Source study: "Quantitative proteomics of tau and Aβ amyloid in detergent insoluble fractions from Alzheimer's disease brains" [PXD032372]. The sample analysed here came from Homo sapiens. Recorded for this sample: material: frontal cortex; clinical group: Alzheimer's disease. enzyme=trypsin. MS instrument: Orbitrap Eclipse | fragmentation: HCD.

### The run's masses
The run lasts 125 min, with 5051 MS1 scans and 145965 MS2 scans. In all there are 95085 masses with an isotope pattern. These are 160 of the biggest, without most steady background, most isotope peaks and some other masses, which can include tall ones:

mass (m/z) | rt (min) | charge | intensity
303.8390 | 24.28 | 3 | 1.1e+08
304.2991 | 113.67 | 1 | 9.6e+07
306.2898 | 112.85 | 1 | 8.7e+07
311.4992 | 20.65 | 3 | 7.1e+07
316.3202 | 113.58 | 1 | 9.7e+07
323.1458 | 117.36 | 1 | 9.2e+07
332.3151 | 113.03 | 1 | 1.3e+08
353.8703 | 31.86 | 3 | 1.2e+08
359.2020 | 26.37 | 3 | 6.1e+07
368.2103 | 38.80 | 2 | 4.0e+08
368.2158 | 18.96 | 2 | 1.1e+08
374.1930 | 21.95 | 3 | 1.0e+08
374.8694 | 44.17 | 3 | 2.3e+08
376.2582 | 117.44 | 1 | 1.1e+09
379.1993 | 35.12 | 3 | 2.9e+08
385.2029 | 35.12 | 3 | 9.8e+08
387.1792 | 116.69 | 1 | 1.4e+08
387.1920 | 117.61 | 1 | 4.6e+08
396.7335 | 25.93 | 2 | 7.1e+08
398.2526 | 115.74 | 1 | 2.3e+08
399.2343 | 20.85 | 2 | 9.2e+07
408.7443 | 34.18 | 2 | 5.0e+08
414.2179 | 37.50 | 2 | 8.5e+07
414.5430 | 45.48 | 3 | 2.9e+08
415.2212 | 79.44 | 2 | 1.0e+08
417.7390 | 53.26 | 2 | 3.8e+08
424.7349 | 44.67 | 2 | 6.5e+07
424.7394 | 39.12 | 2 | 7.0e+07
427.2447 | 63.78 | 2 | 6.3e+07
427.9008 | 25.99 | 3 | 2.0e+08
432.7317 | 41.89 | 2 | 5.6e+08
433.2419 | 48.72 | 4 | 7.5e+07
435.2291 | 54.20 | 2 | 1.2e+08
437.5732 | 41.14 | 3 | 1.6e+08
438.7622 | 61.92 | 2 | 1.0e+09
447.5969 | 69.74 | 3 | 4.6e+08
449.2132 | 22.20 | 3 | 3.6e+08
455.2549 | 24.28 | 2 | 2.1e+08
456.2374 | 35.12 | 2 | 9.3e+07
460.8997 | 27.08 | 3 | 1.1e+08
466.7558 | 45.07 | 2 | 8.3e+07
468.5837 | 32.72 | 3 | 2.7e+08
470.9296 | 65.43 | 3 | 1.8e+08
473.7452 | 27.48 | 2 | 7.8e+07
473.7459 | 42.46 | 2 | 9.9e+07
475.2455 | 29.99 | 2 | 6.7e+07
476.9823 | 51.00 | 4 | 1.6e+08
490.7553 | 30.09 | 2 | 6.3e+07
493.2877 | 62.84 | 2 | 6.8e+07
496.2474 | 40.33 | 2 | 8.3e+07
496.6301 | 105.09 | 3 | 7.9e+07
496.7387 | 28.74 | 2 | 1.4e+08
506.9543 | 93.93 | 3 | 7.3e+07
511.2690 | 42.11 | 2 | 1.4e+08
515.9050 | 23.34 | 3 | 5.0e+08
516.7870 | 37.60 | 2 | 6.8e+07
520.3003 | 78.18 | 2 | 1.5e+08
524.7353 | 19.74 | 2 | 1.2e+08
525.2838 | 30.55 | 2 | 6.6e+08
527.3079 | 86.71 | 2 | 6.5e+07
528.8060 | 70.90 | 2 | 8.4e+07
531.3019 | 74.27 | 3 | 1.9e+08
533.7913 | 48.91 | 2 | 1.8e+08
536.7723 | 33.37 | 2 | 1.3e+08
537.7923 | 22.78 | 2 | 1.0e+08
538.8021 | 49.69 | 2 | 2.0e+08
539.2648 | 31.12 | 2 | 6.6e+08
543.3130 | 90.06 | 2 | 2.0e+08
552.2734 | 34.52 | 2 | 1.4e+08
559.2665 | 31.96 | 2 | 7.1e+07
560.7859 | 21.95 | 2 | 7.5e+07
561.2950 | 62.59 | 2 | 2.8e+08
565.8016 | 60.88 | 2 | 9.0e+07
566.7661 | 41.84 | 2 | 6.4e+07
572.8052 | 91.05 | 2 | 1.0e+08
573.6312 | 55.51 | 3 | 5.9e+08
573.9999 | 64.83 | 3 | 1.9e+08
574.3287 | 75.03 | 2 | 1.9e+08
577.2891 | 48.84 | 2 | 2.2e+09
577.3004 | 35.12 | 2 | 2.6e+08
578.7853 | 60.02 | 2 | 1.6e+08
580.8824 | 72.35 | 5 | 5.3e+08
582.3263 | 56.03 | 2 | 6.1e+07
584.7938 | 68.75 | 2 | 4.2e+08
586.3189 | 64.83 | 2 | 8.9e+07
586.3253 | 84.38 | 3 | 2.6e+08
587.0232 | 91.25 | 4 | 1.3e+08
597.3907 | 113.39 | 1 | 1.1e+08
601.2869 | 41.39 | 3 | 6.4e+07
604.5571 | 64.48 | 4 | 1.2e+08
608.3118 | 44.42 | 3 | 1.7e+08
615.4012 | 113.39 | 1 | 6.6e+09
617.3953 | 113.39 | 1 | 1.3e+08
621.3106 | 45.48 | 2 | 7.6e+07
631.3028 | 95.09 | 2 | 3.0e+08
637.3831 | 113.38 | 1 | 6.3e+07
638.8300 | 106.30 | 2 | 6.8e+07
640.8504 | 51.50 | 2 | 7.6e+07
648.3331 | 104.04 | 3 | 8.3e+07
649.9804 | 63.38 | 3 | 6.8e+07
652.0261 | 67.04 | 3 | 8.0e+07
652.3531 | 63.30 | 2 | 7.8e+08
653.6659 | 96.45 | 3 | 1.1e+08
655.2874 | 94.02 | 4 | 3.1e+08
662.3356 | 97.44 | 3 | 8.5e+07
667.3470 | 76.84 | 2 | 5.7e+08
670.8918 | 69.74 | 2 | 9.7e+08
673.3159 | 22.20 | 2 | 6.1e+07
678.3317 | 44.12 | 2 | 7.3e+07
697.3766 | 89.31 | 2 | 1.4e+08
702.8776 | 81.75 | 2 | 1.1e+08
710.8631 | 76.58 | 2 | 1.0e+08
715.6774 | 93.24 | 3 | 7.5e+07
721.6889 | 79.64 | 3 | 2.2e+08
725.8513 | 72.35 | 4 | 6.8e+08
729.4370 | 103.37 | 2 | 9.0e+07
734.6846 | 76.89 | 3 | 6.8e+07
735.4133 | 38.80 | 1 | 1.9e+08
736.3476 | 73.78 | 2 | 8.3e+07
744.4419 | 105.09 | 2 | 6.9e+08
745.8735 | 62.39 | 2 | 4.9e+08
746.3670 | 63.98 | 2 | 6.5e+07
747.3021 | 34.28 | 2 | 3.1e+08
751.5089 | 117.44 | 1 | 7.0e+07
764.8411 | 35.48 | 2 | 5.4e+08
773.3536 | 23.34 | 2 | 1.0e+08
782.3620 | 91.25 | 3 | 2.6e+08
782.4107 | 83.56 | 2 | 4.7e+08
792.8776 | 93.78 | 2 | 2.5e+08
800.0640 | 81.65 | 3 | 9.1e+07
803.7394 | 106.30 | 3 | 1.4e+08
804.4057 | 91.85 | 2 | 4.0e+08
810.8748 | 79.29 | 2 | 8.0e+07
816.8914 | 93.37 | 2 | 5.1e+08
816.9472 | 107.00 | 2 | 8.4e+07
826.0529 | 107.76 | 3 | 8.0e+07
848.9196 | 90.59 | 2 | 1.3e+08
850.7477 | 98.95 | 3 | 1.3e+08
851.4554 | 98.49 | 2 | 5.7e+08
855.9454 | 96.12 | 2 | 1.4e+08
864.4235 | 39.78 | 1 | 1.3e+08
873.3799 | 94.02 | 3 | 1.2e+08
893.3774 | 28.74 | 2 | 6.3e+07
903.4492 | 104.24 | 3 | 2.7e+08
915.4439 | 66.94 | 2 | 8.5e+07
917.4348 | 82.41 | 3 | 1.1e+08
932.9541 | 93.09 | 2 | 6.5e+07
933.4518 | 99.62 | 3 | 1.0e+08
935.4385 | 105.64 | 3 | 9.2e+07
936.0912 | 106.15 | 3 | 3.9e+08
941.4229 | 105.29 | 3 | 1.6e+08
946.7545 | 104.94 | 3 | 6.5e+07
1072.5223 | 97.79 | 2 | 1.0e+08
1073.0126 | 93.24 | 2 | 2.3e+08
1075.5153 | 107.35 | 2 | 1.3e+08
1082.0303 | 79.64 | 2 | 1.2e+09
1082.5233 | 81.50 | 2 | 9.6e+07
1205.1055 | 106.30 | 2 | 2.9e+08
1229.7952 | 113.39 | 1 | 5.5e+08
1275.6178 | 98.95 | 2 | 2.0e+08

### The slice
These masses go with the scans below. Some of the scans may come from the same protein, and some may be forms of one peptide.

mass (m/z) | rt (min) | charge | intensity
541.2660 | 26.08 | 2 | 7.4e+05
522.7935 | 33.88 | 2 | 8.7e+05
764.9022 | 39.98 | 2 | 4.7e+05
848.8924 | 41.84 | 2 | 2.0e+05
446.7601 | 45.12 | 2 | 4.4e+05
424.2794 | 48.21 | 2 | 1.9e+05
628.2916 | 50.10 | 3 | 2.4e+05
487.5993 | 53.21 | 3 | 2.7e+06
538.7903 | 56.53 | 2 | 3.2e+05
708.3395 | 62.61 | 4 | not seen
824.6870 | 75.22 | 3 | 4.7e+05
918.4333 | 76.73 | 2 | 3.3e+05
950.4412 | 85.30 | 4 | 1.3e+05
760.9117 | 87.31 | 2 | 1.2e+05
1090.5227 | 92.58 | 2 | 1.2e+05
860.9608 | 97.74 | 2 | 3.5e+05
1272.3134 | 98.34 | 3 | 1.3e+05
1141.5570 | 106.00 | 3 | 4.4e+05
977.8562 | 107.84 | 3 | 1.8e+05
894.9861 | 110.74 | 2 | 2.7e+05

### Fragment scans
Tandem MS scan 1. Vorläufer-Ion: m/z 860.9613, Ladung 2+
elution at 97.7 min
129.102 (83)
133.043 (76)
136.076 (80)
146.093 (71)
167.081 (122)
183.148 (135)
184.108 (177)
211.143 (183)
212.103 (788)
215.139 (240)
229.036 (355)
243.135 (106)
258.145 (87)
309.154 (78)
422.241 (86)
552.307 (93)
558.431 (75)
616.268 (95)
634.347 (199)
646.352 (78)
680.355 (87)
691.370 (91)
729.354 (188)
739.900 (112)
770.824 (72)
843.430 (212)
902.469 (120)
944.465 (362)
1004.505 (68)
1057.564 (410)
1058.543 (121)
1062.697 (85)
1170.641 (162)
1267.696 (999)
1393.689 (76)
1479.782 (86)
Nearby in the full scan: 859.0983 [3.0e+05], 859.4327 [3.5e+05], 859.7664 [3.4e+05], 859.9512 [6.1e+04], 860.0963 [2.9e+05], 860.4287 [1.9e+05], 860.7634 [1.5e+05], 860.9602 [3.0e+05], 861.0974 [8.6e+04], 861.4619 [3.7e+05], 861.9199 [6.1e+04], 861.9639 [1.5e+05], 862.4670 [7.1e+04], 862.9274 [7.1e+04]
Interpretation: ELPNPLLTYQLYEK, 99%
From: Rho GTPase-activating protein 32 (ARHGAP32, A7KAX9)
Peaks accounted for:
- y_4, 552.307
- y_5, 680.355
- y_6, 843.430
- y_7, 944.465
- y_8, 1057.564
- y_9, 1170.641
- y_10, 1267.696
- y_10++, 634.347
- y_11++, 691.370
- y_12++, 739.900
- b_2, 243.135
- y_1-H2O, 129.102
- y_2-H2O, 258.145
- b_6-H2O, 646.352
- a_2, 215.139
- internal LP-CO, 183.148
- internal PN-CO, 184.108
- internal LP, 211.143
- internal PN, 212.103
- internal PNP, 309.154
- internal LPNP, 422.241
- immonium Y, 136.076

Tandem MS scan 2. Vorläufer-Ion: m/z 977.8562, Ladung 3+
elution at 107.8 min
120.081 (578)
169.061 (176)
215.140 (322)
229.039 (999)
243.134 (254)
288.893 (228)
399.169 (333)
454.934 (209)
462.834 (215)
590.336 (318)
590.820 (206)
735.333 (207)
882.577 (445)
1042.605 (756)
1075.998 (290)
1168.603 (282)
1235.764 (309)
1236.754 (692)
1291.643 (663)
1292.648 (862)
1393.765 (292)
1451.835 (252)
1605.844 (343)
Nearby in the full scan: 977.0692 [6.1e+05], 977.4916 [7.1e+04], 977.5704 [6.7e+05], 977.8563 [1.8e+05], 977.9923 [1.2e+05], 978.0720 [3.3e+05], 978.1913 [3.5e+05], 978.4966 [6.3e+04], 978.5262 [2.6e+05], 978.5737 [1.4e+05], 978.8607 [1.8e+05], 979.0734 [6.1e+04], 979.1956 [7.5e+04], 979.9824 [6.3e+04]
Interpretation: C[+39.9949]IAALISSRPDLLPDFHC[+57.0215]TLAPVLIR, 35%
From: Cullin-associated NEDD8-dissociated protein 2 (CAND2, O75155), if the peptide is right
Peaks accounted for:
- y_8, 882.577
- y_9, 1042.605
- y_10++, 590.336
- b_4, 399.169
- b_13, 1393.765
- b_15, 1605.844
- immonium F, 120.081

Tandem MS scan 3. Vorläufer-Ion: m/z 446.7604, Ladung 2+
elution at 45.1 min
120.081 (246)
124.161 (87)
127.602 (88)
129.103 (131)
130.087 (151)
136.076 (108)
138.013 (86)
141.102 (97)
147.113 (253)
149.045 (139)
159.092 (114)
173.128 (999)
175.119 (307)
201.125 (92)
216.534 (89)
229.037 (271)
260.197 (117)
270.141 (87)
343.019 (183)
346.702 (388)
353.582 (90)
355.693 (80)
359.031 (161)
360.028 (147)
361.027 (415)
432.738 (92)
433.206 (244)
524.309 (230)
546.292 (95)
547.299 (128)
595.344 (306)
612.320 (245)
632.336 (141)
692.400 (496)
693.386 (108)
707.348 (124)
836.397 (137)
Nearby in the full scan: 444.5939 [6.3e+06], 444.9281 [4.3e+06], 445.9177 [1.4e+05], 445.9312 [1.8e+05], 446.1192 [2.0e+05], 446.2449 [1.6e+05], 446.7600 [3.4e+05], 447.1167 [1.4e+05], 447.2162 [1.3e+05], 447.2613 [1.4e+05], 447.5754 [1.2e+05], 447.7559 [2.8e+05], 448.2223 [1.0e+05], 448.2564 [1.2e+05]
Interpretation: SLPATYIK, 98%
From: Regulating synaptic membrane exocytosis protein 3 (RIMS3, Q9UJD0)
Peaks accounted for:
- y_1, 147.113
- y_2, 260.197
- y_4, 524.309
- y_5, 595.344
- y_6, 692.400
- y_6++, 346.702
- b_2, 201.125
- y_1-H2O, 129.103
- y_1-NH3, 130.087
- a_2, 173.128
- internal PATY, 433.206
- internal PATYI, 546.292
- immonium Y, 136.076

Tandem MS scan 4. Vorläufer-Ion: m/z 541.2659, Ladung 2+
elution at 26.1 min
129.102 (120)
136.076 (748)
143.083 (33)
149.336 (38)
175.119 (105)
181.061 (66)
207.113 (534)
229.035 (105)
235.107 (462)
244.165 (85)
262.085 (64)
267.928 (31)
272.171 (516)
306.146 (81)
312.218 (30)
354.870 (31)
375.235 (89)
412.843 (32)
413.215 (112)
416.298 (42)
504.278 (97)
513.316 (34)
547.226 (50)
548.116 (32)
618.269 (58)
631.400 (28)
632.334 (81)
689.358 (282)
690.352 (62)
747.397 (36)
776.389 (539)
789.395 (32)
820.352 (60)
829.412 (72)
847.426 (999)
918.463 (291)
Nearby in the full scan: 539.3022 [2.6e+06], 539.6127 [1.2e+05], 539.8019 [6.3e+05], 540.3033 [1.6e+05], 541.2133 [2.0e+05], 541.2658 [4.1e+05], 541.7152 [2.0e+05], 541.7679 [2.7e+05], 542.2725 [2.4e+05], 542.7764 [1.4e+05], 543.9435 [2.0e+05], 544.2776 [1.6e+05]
Interpretation: YAASGQESLR, 99%
From: Rho GTPase-activating protein 32 (ARHGAP32, A7KAX9)
Peaks accounted for:
- y_1, 175.119
- y_3, 375.235
- y_4, 504.278
- y_5, 632.334
- y_6, 689.358
- y_7, 776.389
- y_8, 847.426
- y_9, 918.463
- b_2, 235.107
- b_3, 306.146
- y_8-H2O, 829.412
- a_2, 207.113
- internal AA, 143.083
- immonium Y, 136.076

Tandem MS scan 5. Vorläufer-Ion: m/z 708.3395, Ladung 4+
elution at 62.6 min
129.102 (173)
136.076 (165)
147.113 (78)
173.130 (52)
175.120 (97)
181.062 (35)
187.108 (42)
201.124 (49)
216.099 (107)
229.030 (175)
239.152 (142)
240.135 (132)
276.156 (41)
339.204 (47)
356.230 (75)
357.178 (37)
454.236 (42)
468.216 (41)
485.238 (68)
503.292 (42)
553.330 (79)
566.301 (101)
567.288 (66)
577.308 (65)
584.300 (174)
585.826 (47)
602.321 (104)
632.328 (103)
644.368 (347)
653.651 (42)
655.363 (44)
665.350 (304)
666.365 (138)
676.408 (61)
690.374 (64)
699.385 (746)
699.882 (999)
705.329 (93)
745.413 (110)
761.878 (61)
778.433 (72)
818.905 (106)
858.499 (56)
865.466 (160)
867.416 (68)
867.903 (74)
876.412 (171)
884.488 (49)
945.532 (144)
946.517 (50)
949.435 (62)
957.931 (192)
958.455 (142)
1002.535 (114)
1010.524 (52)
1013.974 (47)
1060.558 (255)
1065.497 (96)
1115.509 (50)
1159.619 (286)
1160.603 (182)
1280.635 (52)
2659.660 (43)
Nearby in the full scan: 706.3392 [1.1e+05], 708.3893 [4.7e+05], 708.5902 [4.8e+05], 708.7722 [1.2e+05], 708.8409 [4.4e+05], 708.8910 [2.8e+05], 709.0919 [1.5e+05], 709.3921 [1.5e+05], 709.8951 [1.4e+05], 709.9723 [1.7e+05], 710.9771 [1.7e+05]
Interpretation: QSSVTVVSQYDNLEDYHSLPQHQR, 99%
From: Rho GTPase-activating protein 32 (ARHGAP32, A7KAX9)
Peaks accounted for:
- y_1, 175.120
- y_5, 665.350
- y_6, 778.433
- y_7, 865.466
- y_8, 1002.535
- y_10, 1280.635
- y_11++, 705.329
- y_12++, 761.878
- y_13++, 818.905
- y_14++, 876.412
- y_15++, 957.931
- y_17++, 1065.497
- b_2, 216.099
- b_6, 602.321
- y_14-H2O++, 867.416
- y_14-NH3++, 867.903
- y_15-NH3++, 949.435
- b_5-H2O, 485.238
- b_6-H2O, 584.300
- internal LPQ, 339.204
- internal NLE, 357.178
- immonium Y, 136.076

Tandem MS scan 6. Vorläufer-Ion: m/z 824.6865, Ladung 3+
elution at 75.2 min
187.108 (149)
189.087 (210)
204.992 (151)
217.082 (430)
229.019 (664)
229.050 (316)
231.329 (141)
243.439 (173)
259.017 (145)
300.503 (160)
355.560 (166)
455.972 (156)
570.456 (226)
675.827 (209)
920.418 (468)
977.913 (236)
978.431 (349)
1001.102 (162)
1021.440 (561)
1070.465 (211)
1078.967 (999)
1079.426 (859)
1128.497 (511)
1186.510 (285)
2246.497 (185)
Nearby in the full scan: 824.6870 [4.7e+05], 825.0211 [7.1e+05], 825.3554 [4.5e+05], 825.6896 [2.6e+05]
Interpretation: TDVDSDSWSEIREDDEAFEAR, 90%
From: Ankyrin-2 (ANK2, Q01484)
Peaks accounted for:
- y_11++, 675.827
- y_15++, 920.418
- y_16++, 977.913
- y_17++, 1021.440
- y_18++, 1078.967
- y_19++, 1128.497
- b_2, 217.082
- y_18-NH3++, 1070.465
- a_2, 189.087

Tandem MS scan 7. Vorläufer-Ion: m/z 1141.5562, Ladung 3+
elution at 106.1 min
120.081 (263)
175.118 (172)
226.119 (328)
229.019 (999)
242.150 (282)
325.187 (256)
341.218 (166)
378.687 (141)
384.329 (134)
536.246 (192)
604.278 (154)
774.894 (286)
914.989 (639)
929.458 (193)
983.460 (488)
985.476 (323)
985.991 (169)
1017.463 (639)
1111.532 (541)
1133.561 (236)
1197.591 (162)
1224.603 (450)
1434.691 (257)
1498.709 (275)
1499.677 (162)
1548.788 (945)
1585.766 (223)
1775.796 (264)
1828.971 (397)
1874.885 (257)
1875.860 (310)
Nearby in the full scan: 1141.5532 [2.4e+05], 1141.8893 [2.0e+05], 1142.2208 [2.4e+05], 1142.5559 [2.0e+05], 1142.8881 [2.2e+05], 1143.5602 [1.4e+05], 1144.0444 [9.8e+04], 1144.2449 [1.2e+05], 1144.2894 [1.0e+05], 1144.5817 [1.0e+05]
Interpretation: VFGC[+57.0215]DLGEHLLNSGFEVPQVLQSC[+57.0215]TAFIER, 60%
From: Rho GTPase-activating protein 32 (ARHGAP32, A7KAX9), if the peptide is right
Peaks accounted for:
- y_1, 175.118
- y_8, 983.460
- y_9, 1111.532
- y_10, 1224.603
- y_13, 1548.788
- y_13++, 774.894
- b_14, 1499.677
- b_16, 1775.796
- b_17, 1874.885
- y_12-NH3, 1434.691
- internal VPQ, 325.187
- internal LLN, 341.218
- immonium F, 120.081

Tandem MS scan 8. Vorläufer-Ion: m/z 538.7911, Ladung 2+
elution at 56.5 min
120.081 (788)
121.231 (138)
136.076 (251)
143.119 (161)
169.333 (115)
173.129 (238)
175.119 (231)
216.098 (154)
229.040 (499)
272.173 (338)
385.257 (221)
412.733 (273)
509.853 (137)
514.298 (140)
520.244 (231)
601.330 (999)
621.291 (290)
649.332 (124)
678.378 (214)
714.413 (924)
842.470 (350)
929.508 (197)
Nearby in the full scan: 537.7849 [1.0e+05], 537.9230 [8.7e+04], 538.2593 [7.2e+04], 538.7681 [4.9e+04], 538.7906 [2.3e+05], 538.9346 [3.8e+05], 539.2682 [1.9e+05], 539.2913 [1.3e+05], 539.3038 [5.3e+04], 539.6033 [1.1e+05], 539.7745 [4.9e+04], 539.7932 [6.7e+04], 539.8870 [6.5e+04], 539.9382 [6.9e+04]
Interpretation: FSQLSELPR, 99%
From: Rho GTPase-activating protein 32 (ARHGAP32, A7KAX9)
Peaks accounted for:
- y_1, 175.119
- y_2, 272.173
- y_3, 385.257
- y_4, 514.298
- y_5, 601.330
- y_6, 714.413
- y_7, 842.470
- y_8, 929.508
- y_7-H2O++, 412.733
- internal SQ, 216.098
- immonium F, 120.081

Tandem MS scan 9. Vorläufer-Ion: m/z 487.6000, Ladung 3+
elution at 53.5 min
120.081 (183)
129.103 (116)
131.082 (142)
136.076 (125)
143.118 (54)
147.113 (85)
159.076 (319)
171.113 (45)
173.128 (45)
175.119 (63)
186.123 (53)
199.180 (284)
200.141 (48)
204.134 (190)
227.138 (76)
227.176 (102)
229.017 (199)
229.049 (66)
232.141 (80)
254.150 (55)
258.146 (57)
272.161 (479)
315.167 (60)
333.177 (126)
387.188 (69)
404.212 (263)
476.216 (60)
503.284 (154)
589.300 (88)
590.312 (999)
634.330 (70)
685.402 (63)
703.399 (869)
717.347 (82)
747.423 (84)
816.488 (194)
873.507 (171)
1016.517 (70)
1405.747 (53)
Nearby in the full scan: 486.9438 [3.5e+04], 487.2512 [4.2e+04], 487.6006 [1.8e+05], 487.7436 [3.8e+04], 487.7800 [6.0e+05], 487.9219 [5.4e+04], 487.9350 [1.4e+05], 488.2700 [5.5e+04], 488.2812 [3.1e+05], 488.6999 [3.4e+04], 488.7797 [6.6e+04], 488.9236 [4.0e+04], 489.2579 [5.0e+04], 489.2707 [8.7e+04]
Interpretation: SDPGKTGLLSVAEGK with an M+2 precursor, 99%
From: Rho GTPase-activating protein 32 (ARHGAP32, A7KAX9)
Peaks accounted for:
- y_1, 147.113
- y_2, 204.134
- y_3, 333.177
- y_4, 404.212
- y_5, 503.284
- y_6, 590.312
- y_7, 703.399
- y_8, 816.488
- y_9, 873.507
- y_1-H2O, 129.103
- y_2-H2O, 186.123
- y_3-H2O, 315.167
- y_4-NH3, 387.188
- internal TG-CO, 131.082
- internal GL-CO, 143.118
- internal TG, 159.076
- internal GL, 171.113
- internal LL-CO, 199.180
- internal LL, 227.176
- internal TGL-H2O, 254.150
- internal SVA, 258.146
- internal TGL, 272.161

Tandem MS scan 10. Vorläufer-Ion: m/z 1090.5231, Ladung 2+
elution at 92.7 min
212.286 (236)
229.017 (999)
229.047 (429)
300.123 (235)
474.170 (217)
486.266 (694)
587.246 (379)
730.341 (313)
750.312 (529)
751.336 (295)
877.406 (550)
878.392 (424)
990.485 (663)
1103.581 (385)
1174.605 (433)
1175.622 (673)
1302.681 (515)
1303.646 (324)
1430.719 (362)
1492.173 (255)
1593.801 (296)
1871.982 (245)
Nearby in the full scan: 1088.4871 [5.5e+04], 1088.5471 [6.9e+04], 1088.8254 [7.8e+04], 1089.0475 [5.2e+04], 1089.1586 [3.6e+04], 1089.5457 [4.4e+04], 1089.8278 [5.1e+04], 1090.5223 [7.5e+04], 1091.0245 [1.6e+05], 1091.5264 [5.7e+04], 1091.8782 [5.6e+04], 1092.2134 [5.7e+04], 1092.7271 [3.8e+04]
Interpretation: TC[+57.0215]DPLYQQALLFDEGPQGK, 99%
From: Regulating synaptic membrane exocytosis protein 3 (RIMS3, Q9UJD0)
Peaks accounted for:
- y_5, 486.266
- y_7, 730.341
- y_8, 877.406
- y_9, 990.485
- y_10, 1103.581
- y_11, 1174.605
- y_12, 1302.681
- y_13, 1430.719
- y_14, 1593.801
- b_4, 474.170
- b_5, 587.246
- b_6, 750.312
- b_11, 1303.646

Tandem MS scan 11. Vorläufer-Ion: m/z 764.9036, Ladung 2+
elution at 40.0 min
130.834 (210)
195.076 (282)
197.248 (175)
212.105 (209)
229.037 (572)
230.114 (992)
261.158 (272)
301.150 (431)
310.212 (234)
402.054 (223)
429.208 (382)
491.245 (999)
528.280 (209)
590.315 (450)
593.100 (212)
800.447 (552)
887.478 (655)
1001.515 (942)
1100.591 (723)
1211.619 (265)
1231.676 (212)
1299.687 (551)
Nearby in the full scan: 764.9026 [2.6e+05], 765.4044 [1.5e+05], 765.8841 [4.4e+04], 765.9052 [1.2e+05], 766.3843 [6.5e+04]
Interpretation: TQAQVNSPIVTENK, 99%
From: Rho GTPase-activating protein 32 (ARHGAP32, A7KAX9)
Peaks accounted for:
- y_2, 261.158
- y_4, 491.245
- y_5, 590.315
- y_7, 800.447
- y_8, 887.478
- y_9, 1001.515
- y_10, 1100.591
- y_12, 1299.687
- b_2, 230.114
- b_3, 301.150
- b_4, 429.208
- b_5, 528.280
- y_11-NH3, 1211.619
- b_2-H2O, 212.105
- internal PIV, 310.212

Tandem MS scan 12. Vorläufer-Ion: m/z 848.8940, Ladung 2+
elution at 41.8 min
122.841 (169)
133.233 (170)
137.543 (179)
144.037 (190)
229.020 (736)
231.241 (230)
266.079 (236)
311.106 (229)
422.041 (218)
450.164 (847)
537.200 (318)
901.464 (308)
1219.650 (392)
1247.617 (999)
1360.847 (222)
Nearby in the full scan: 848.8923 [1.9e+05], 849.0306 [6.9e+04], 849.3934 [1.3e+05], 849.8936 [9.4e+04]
Interpretation: RLSQSSLESATSPSC[+57.0215]S, 90%
From: Regulating synaptic membrane exocytosis protein 3 (RIMS3, Q9UJD0)
Peaks accounted for:
- y_2, 266.079
- y_4, 450.164
- y_5, 537.200
- b_8, 901.464
- b_12, 1247.617

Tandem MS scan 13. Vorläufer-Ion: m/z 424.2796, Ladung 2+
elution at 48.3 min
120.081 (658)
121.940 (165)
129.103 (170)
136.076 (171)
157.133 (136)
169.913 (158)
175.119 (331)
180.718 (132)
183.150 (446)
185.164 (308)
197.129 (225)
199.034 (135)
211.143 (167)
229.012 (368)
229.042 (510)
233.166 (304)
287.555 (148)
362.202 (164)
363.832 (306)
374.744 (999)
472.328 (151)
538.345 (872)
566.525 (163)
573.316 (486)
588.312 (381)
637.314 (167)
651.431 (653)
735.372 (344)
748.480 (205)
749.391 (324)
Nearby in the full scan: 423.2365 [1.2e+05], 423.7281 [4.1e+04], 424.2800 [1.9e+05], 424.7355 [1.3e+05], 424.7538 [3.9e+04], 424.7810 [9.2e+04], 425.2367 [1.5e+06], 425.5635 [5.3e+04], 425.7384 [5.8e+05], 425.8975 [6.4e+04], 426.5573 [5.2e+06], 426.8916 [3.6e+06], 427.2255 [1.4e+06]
Interpretation: VPLLHLR, 95%
From: Rho GTPase-activating protein 32 (ARHGAP32, A7KAX9)
Peaks accounted for:
- y_1, 175.119
- y_4, 538.345
- y_5, 651.431
- y_6, 748.480
- y_6++, 374.744
- b_2, 197.129

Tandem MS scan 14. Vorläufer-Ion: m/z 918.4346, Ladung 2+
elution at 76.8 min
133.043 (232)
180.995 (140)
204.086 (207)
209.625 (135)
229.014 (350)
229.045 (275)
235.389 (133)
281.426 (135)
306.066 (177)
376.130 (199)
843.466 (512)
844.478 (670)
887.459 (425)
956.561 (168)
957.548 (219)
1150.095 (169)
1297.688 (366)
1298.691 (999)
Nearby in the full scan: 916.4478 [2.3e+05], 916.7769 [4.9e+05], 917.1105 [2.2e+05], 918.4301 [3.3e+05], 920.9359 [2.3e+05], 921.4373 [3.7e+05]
Interpretation: NTC[+57.0215]YPEDIPPYPTIR, 90%
From: Rho GTPase-activating protein 32 (ARHGAP32, A7KAX9)
Peaks accounted for:
- y_7, 843.466
- y_8, 956.561
- y_11, 1297.688
- b_3, 376.130
- immonium C(cam), 133.043

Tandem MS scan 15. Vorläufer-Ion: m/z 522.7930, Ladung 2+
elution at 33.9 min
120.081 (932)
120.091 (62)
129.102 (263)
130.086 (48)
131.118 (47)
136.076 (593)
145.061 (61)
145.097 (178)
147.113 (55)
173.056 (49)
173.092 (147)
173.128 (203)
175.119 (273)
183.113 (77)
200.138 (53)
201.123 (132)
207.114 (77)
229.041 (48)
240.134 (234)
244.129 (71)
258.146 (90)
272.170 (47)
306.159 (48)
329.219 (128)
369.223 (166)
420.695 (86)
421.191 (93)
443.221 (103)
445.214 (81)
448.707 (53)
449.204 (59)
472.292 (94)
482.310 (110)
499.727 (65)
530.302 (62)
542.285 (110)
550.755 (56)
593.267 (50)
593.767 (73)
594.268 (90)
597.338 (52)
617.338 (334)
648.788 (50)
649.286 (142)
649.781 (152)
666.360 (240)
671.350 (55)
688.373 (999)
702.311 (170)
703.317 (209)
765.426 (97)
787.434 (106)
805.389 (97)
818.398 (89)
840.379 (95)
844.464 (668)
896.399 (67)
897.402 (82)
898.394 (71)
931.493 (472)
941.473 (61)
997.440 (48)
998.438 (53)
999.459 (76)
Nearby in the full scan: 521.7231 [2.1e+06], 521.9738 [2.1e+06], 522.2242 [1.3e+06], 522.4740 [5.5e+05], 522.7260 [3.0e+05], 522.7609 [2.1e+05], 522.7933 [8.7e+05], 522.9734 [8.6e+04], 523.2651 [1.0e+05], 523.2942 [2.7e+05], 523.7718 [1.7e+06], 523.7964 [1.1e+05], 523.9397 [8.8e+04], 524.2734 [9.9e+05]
Interpretation: LSGVASNIQR, 99%
From: Rho GTPase-activating protein 32 (ARHGAP32, A7KAX9)
Peaks accounted for:
- y_1, 175.119
- y_4, 530.302
- y_5, 617.338
- y_6, 688.373
- y_7, 787.434
- y_8, 844.464
- y_9, 931.493
- b_2, 201.123
- b_3, 258.146
- y_6-NH3, 671.350
- b_2-H2O, 183.113
- b_3-H2O, 240.134
- a_2, 173.128
- internal SGV, 244.129
Further peaks fit a co-eluting peptide: YGDGGSSFQSTTGHC[+57.0215]VHMR (4+, m/z 521.72): y_2 306.159, y_3 443.221, y_4 542.285, y_7 896.399, y_8 997.440

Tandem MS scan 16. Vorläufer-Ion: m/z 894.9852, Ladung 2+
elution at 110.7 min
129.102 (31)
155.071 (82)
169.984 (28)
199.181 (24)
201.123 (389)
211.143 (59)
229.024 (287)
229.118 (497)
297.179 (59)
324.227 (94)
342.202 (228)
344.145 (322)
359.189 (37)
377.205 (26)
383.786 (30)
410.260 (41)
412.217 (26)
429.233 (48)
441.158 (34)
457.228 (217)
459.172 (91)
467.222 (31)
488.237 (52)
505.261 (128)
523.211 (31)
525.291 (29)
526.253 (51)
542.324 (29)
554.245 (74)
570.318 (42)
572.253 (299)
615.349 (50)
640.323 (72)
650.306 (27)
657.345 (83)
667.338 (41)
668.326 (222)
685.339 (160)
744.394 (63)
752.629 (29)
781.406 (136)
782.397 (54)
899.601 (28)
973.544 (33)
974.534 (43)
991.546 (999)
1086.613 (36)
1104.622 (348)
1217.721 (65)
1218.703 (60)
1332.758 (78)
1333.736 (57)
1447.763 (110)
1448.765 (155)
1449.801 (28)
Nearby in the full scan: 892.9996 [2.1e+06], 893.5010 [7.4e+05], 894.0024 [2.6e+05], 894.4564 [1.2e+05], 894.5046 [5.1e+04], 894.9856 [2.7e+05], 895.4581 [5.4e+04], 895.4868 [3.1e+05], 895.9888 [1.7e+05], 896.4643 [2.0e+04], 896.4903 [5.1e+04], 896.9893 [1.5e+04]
Interpretation: DLLDDILPLLYQETK, 99%
From: Cullin-associated NEDD8-dissociated protein 2 (CAND2, O75155)
Peaks accounted for:
- y_3, 377.205
- y_4, 505.261
- y_5, 668.326
- y_6, 781.406
- y_8, 991.546
- y_9, 1104.622
- y_10, 1217.721
- y_12, 1447.763
- b_2, 229.118
- b_3, 342.202
- b_4, 457.228
- b_5, 572.253
- b_6, 685.339
- y_1-H2O, 129.102
- y_3-H2O, 359.189
- y_4-NH3, 488.237
- y_5-H2O, 650.306
- y_8-H2O, 973.544
- y_9-H2O, 1086.613
- b_5-H2O, 554.245
- a_2, 201.123
- a_4, 429.233
- a_6, 657.345
- internal LP, 211.143
- internal ILP, 324.227
- internal LDD, 344.145
- internal PLLYQ, 615.349
- internal PLLYQE, 744.394
- y_12 isotope, 1448.765

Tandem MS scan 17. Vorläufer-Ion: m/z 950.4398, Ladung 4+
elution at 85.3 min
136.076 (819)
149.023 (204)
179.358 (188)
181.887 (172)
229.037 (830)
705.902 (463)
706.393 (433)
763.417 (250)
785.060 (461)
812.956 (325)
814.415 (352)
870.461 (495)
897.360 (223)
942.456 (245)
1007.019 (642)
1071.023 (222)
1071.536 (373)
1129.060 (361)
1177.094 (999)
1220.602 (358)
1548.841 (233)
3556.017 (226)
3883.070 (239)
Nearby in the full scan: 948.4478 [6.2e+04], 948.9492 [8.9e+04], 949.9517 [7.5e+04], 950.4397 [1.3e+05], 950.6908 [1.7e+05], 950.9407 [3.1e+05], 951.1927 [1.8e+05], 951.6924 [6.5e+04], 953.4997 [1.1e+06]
Interpretation: YSPYSSSSSSYYSPDGALC[+57.0215]DVDAYGTVQLRPLHR, 60%
From: Rho GTPase-activating protein 32 (ARHGAP32, A7KAX9), if the peptide is right
Peaks accounted for:
- y_12++, 705.902
- y_13++, 763.417
- y_14++, 812.956
- y_15++, 870.461
- y_17++, 1007.019
- y_21++, 1177.094
- y_21+++, 785.060
- y_22++, 1220.602
- immonium Y, 136.076

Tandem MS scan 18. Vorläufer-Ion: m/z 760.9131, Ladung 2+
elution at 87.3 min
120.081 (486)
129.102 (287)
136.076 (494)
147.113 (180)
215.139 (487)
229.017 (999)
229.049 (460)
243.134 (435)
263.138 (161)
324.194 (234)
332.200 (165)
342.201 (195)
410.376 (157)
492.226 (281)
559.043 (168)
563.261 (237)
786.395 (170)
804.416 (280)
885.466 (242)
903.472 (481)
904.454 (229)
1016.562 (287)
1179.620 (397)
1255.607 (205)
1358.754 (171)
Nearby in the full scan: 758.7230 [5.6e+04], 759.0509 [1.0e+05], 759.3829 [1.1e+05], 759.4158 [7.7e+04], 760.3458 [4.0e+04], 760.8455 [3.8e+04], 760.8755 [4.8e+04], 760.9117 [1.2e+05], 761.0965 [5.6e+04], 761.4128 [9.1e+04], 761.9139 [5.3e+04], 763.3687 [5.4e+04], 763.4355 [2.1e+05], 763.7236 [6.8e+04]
Interpretation: ELVYLVQIAC[+57.0215]QGK, 99%
From: Rho GTPase-activating protein 32 (ARHGAP32, A7KAX9)
Peaks accounted for:
- y_1, 147.113
- y_4, 492.226
- y_5, 563.261
- y_8, 903.472
- y_9, 1016.562
- y_10, 1179.620
- b_2, 243.134
- b_3, 342.201
- y_1-H2O, 129.102
- b_3-H2O, 324.194
- a_2, 215.139
- internal VY, 263.138
- immonium Y, 136.076

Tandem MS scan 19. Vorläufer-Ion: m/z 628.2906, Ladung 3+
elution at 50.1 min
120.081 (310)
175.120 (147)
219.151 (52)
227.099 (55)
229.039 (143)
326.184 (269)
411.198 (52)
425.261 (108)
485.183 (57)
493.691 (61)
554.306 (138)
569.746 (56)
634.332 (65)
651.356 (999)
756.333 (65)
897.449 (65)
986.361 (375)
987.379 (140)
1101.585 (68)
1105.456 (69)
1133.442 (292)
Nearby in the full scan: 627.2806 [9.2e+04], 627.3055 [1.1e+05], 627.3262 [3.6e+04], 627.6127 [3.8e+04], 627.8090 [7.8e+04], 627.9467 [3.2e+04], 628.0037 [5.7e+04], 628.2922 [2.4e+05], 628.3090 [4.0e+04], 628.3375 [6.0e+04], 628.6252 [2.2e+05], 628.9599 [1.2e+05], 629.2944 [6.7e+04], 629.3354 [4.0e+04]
Interpretation: SSVHSEEDDFVPELHR, 90%
From: Rho GTPase-activating protein 32 (ARHGAP32, A7KAX9)
Peaks accounted for:
- y_1, 175.120
- y_3, 425.261
- y_4, 554.306
- y_5, 651.356
- y_5++, 326.184
- b_4, 411.198
- b_9, 986.361
- b_9++, 493.691
- b_10, 1133.442
- y_5-NH3, 634.332
- immonium F, 120.081

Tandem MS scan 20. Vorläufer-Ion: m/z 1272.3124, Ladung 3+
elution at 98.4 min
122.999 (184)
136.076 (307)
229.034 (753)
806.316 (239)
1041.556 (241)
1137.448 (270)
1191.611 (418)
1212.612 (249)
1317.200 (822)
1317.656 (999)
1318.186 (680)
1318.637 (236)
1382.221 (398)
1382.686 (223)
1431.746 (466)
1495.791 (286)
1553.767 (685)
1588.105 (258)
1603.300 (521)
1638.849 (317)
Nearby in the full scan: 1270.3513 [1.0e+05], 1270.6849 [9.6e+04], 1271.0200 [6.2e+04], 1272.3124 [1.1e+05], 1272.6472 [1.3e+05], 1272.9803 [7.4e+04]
Interpretation: no peptide assigned

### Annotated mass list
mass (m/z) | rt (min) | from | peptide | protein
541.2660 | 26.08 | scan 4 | YAASGQESLR | ARHGAP32
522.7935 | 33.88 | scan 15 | LSGVASNIQR | ARHGAP32
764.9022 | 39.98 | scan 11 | TQAQVNSPIVTENK | ARHGAP32
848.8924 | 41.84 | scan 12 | RLSQSSLESATSPSC[+57.0215]S | RIMS3
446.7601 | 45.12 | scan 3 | SLPATYIK | RIMS3
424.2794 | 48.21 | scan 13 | VPLLHLR | ARHGAP32
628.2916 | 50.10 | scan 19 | SSVHSEEDDFVPELHR | ARHGAP32
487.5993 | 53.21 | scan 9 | SDPGKTGLLSVAEGK with an M+2 precursor | ARHGAP32
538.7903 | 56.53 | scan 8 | FSQLSELPR | ARHGAP32
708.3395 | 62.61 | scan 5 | QSSVTVVSQYDNLEDYHSLPQHQR | ARHGAP32
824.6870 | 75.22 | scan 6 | TDVDSDSWSEIREDDEAFEAR | ANK2
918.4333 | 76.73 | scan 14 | NTC[+57.0215]YPEDIPPYPTIR | ARHGAP32
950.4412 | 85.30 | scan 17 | YSPYSSSSSSYYSPDGALC[+57.0215]DVDAYGTVQLRPLHR (uncertain) | ARHGAP32, if the peptide is right
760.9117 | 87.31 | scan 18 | ELVYLVQIAC[+57.0215]QGK | ARHGAP32
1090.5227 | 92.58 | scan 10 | TC[+57.0215]DPLYQQALLFDEGPQGK | RIMS3
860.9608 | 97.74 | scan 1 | ELPNPLLTYQLYEK | ARHGAP32
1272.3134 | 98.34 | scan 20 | no label | -
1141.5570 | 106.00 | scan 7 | VFGC[+57.0215]DLGEHLLNSGFEVPQVLQSC[+57.0215]TAFIER (uncertain) | ARHGAP32, if the peptide is right
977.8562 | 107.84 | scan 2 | C[+39.9949]IAALISSRPDLLPDFHC[+57.0215]TLAPVLIR (only a guess) | CAND2, if the peptide is right
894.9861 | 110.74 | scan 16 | DLLDDILPLLYQETK | CAND2

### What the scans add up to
- Scans 1, 4, 5, 8, 9, 11, 13, 14, 15, 18 and 19: 11 peptides of Rho GTPase-activating protein 32 (ARHGAP32, A7KAX9). These scans cover residues 43-58, 153-165, 192-200, 408-417, 452-465, 607-620, 1392-1398, 1567-1581, 1796-1810, 1927-1936 and 2014-2037 of its 2087 residues. Scans 7 and 17 may belong here too.
- Scans 3, 10 and 12: 3 peptides of Regulating synaptic membrane exocytosis protein 3 (RIMS3, Q9UJD0). These scans cover residues 189-196, 217-235 and 293-308 of its 308 residues.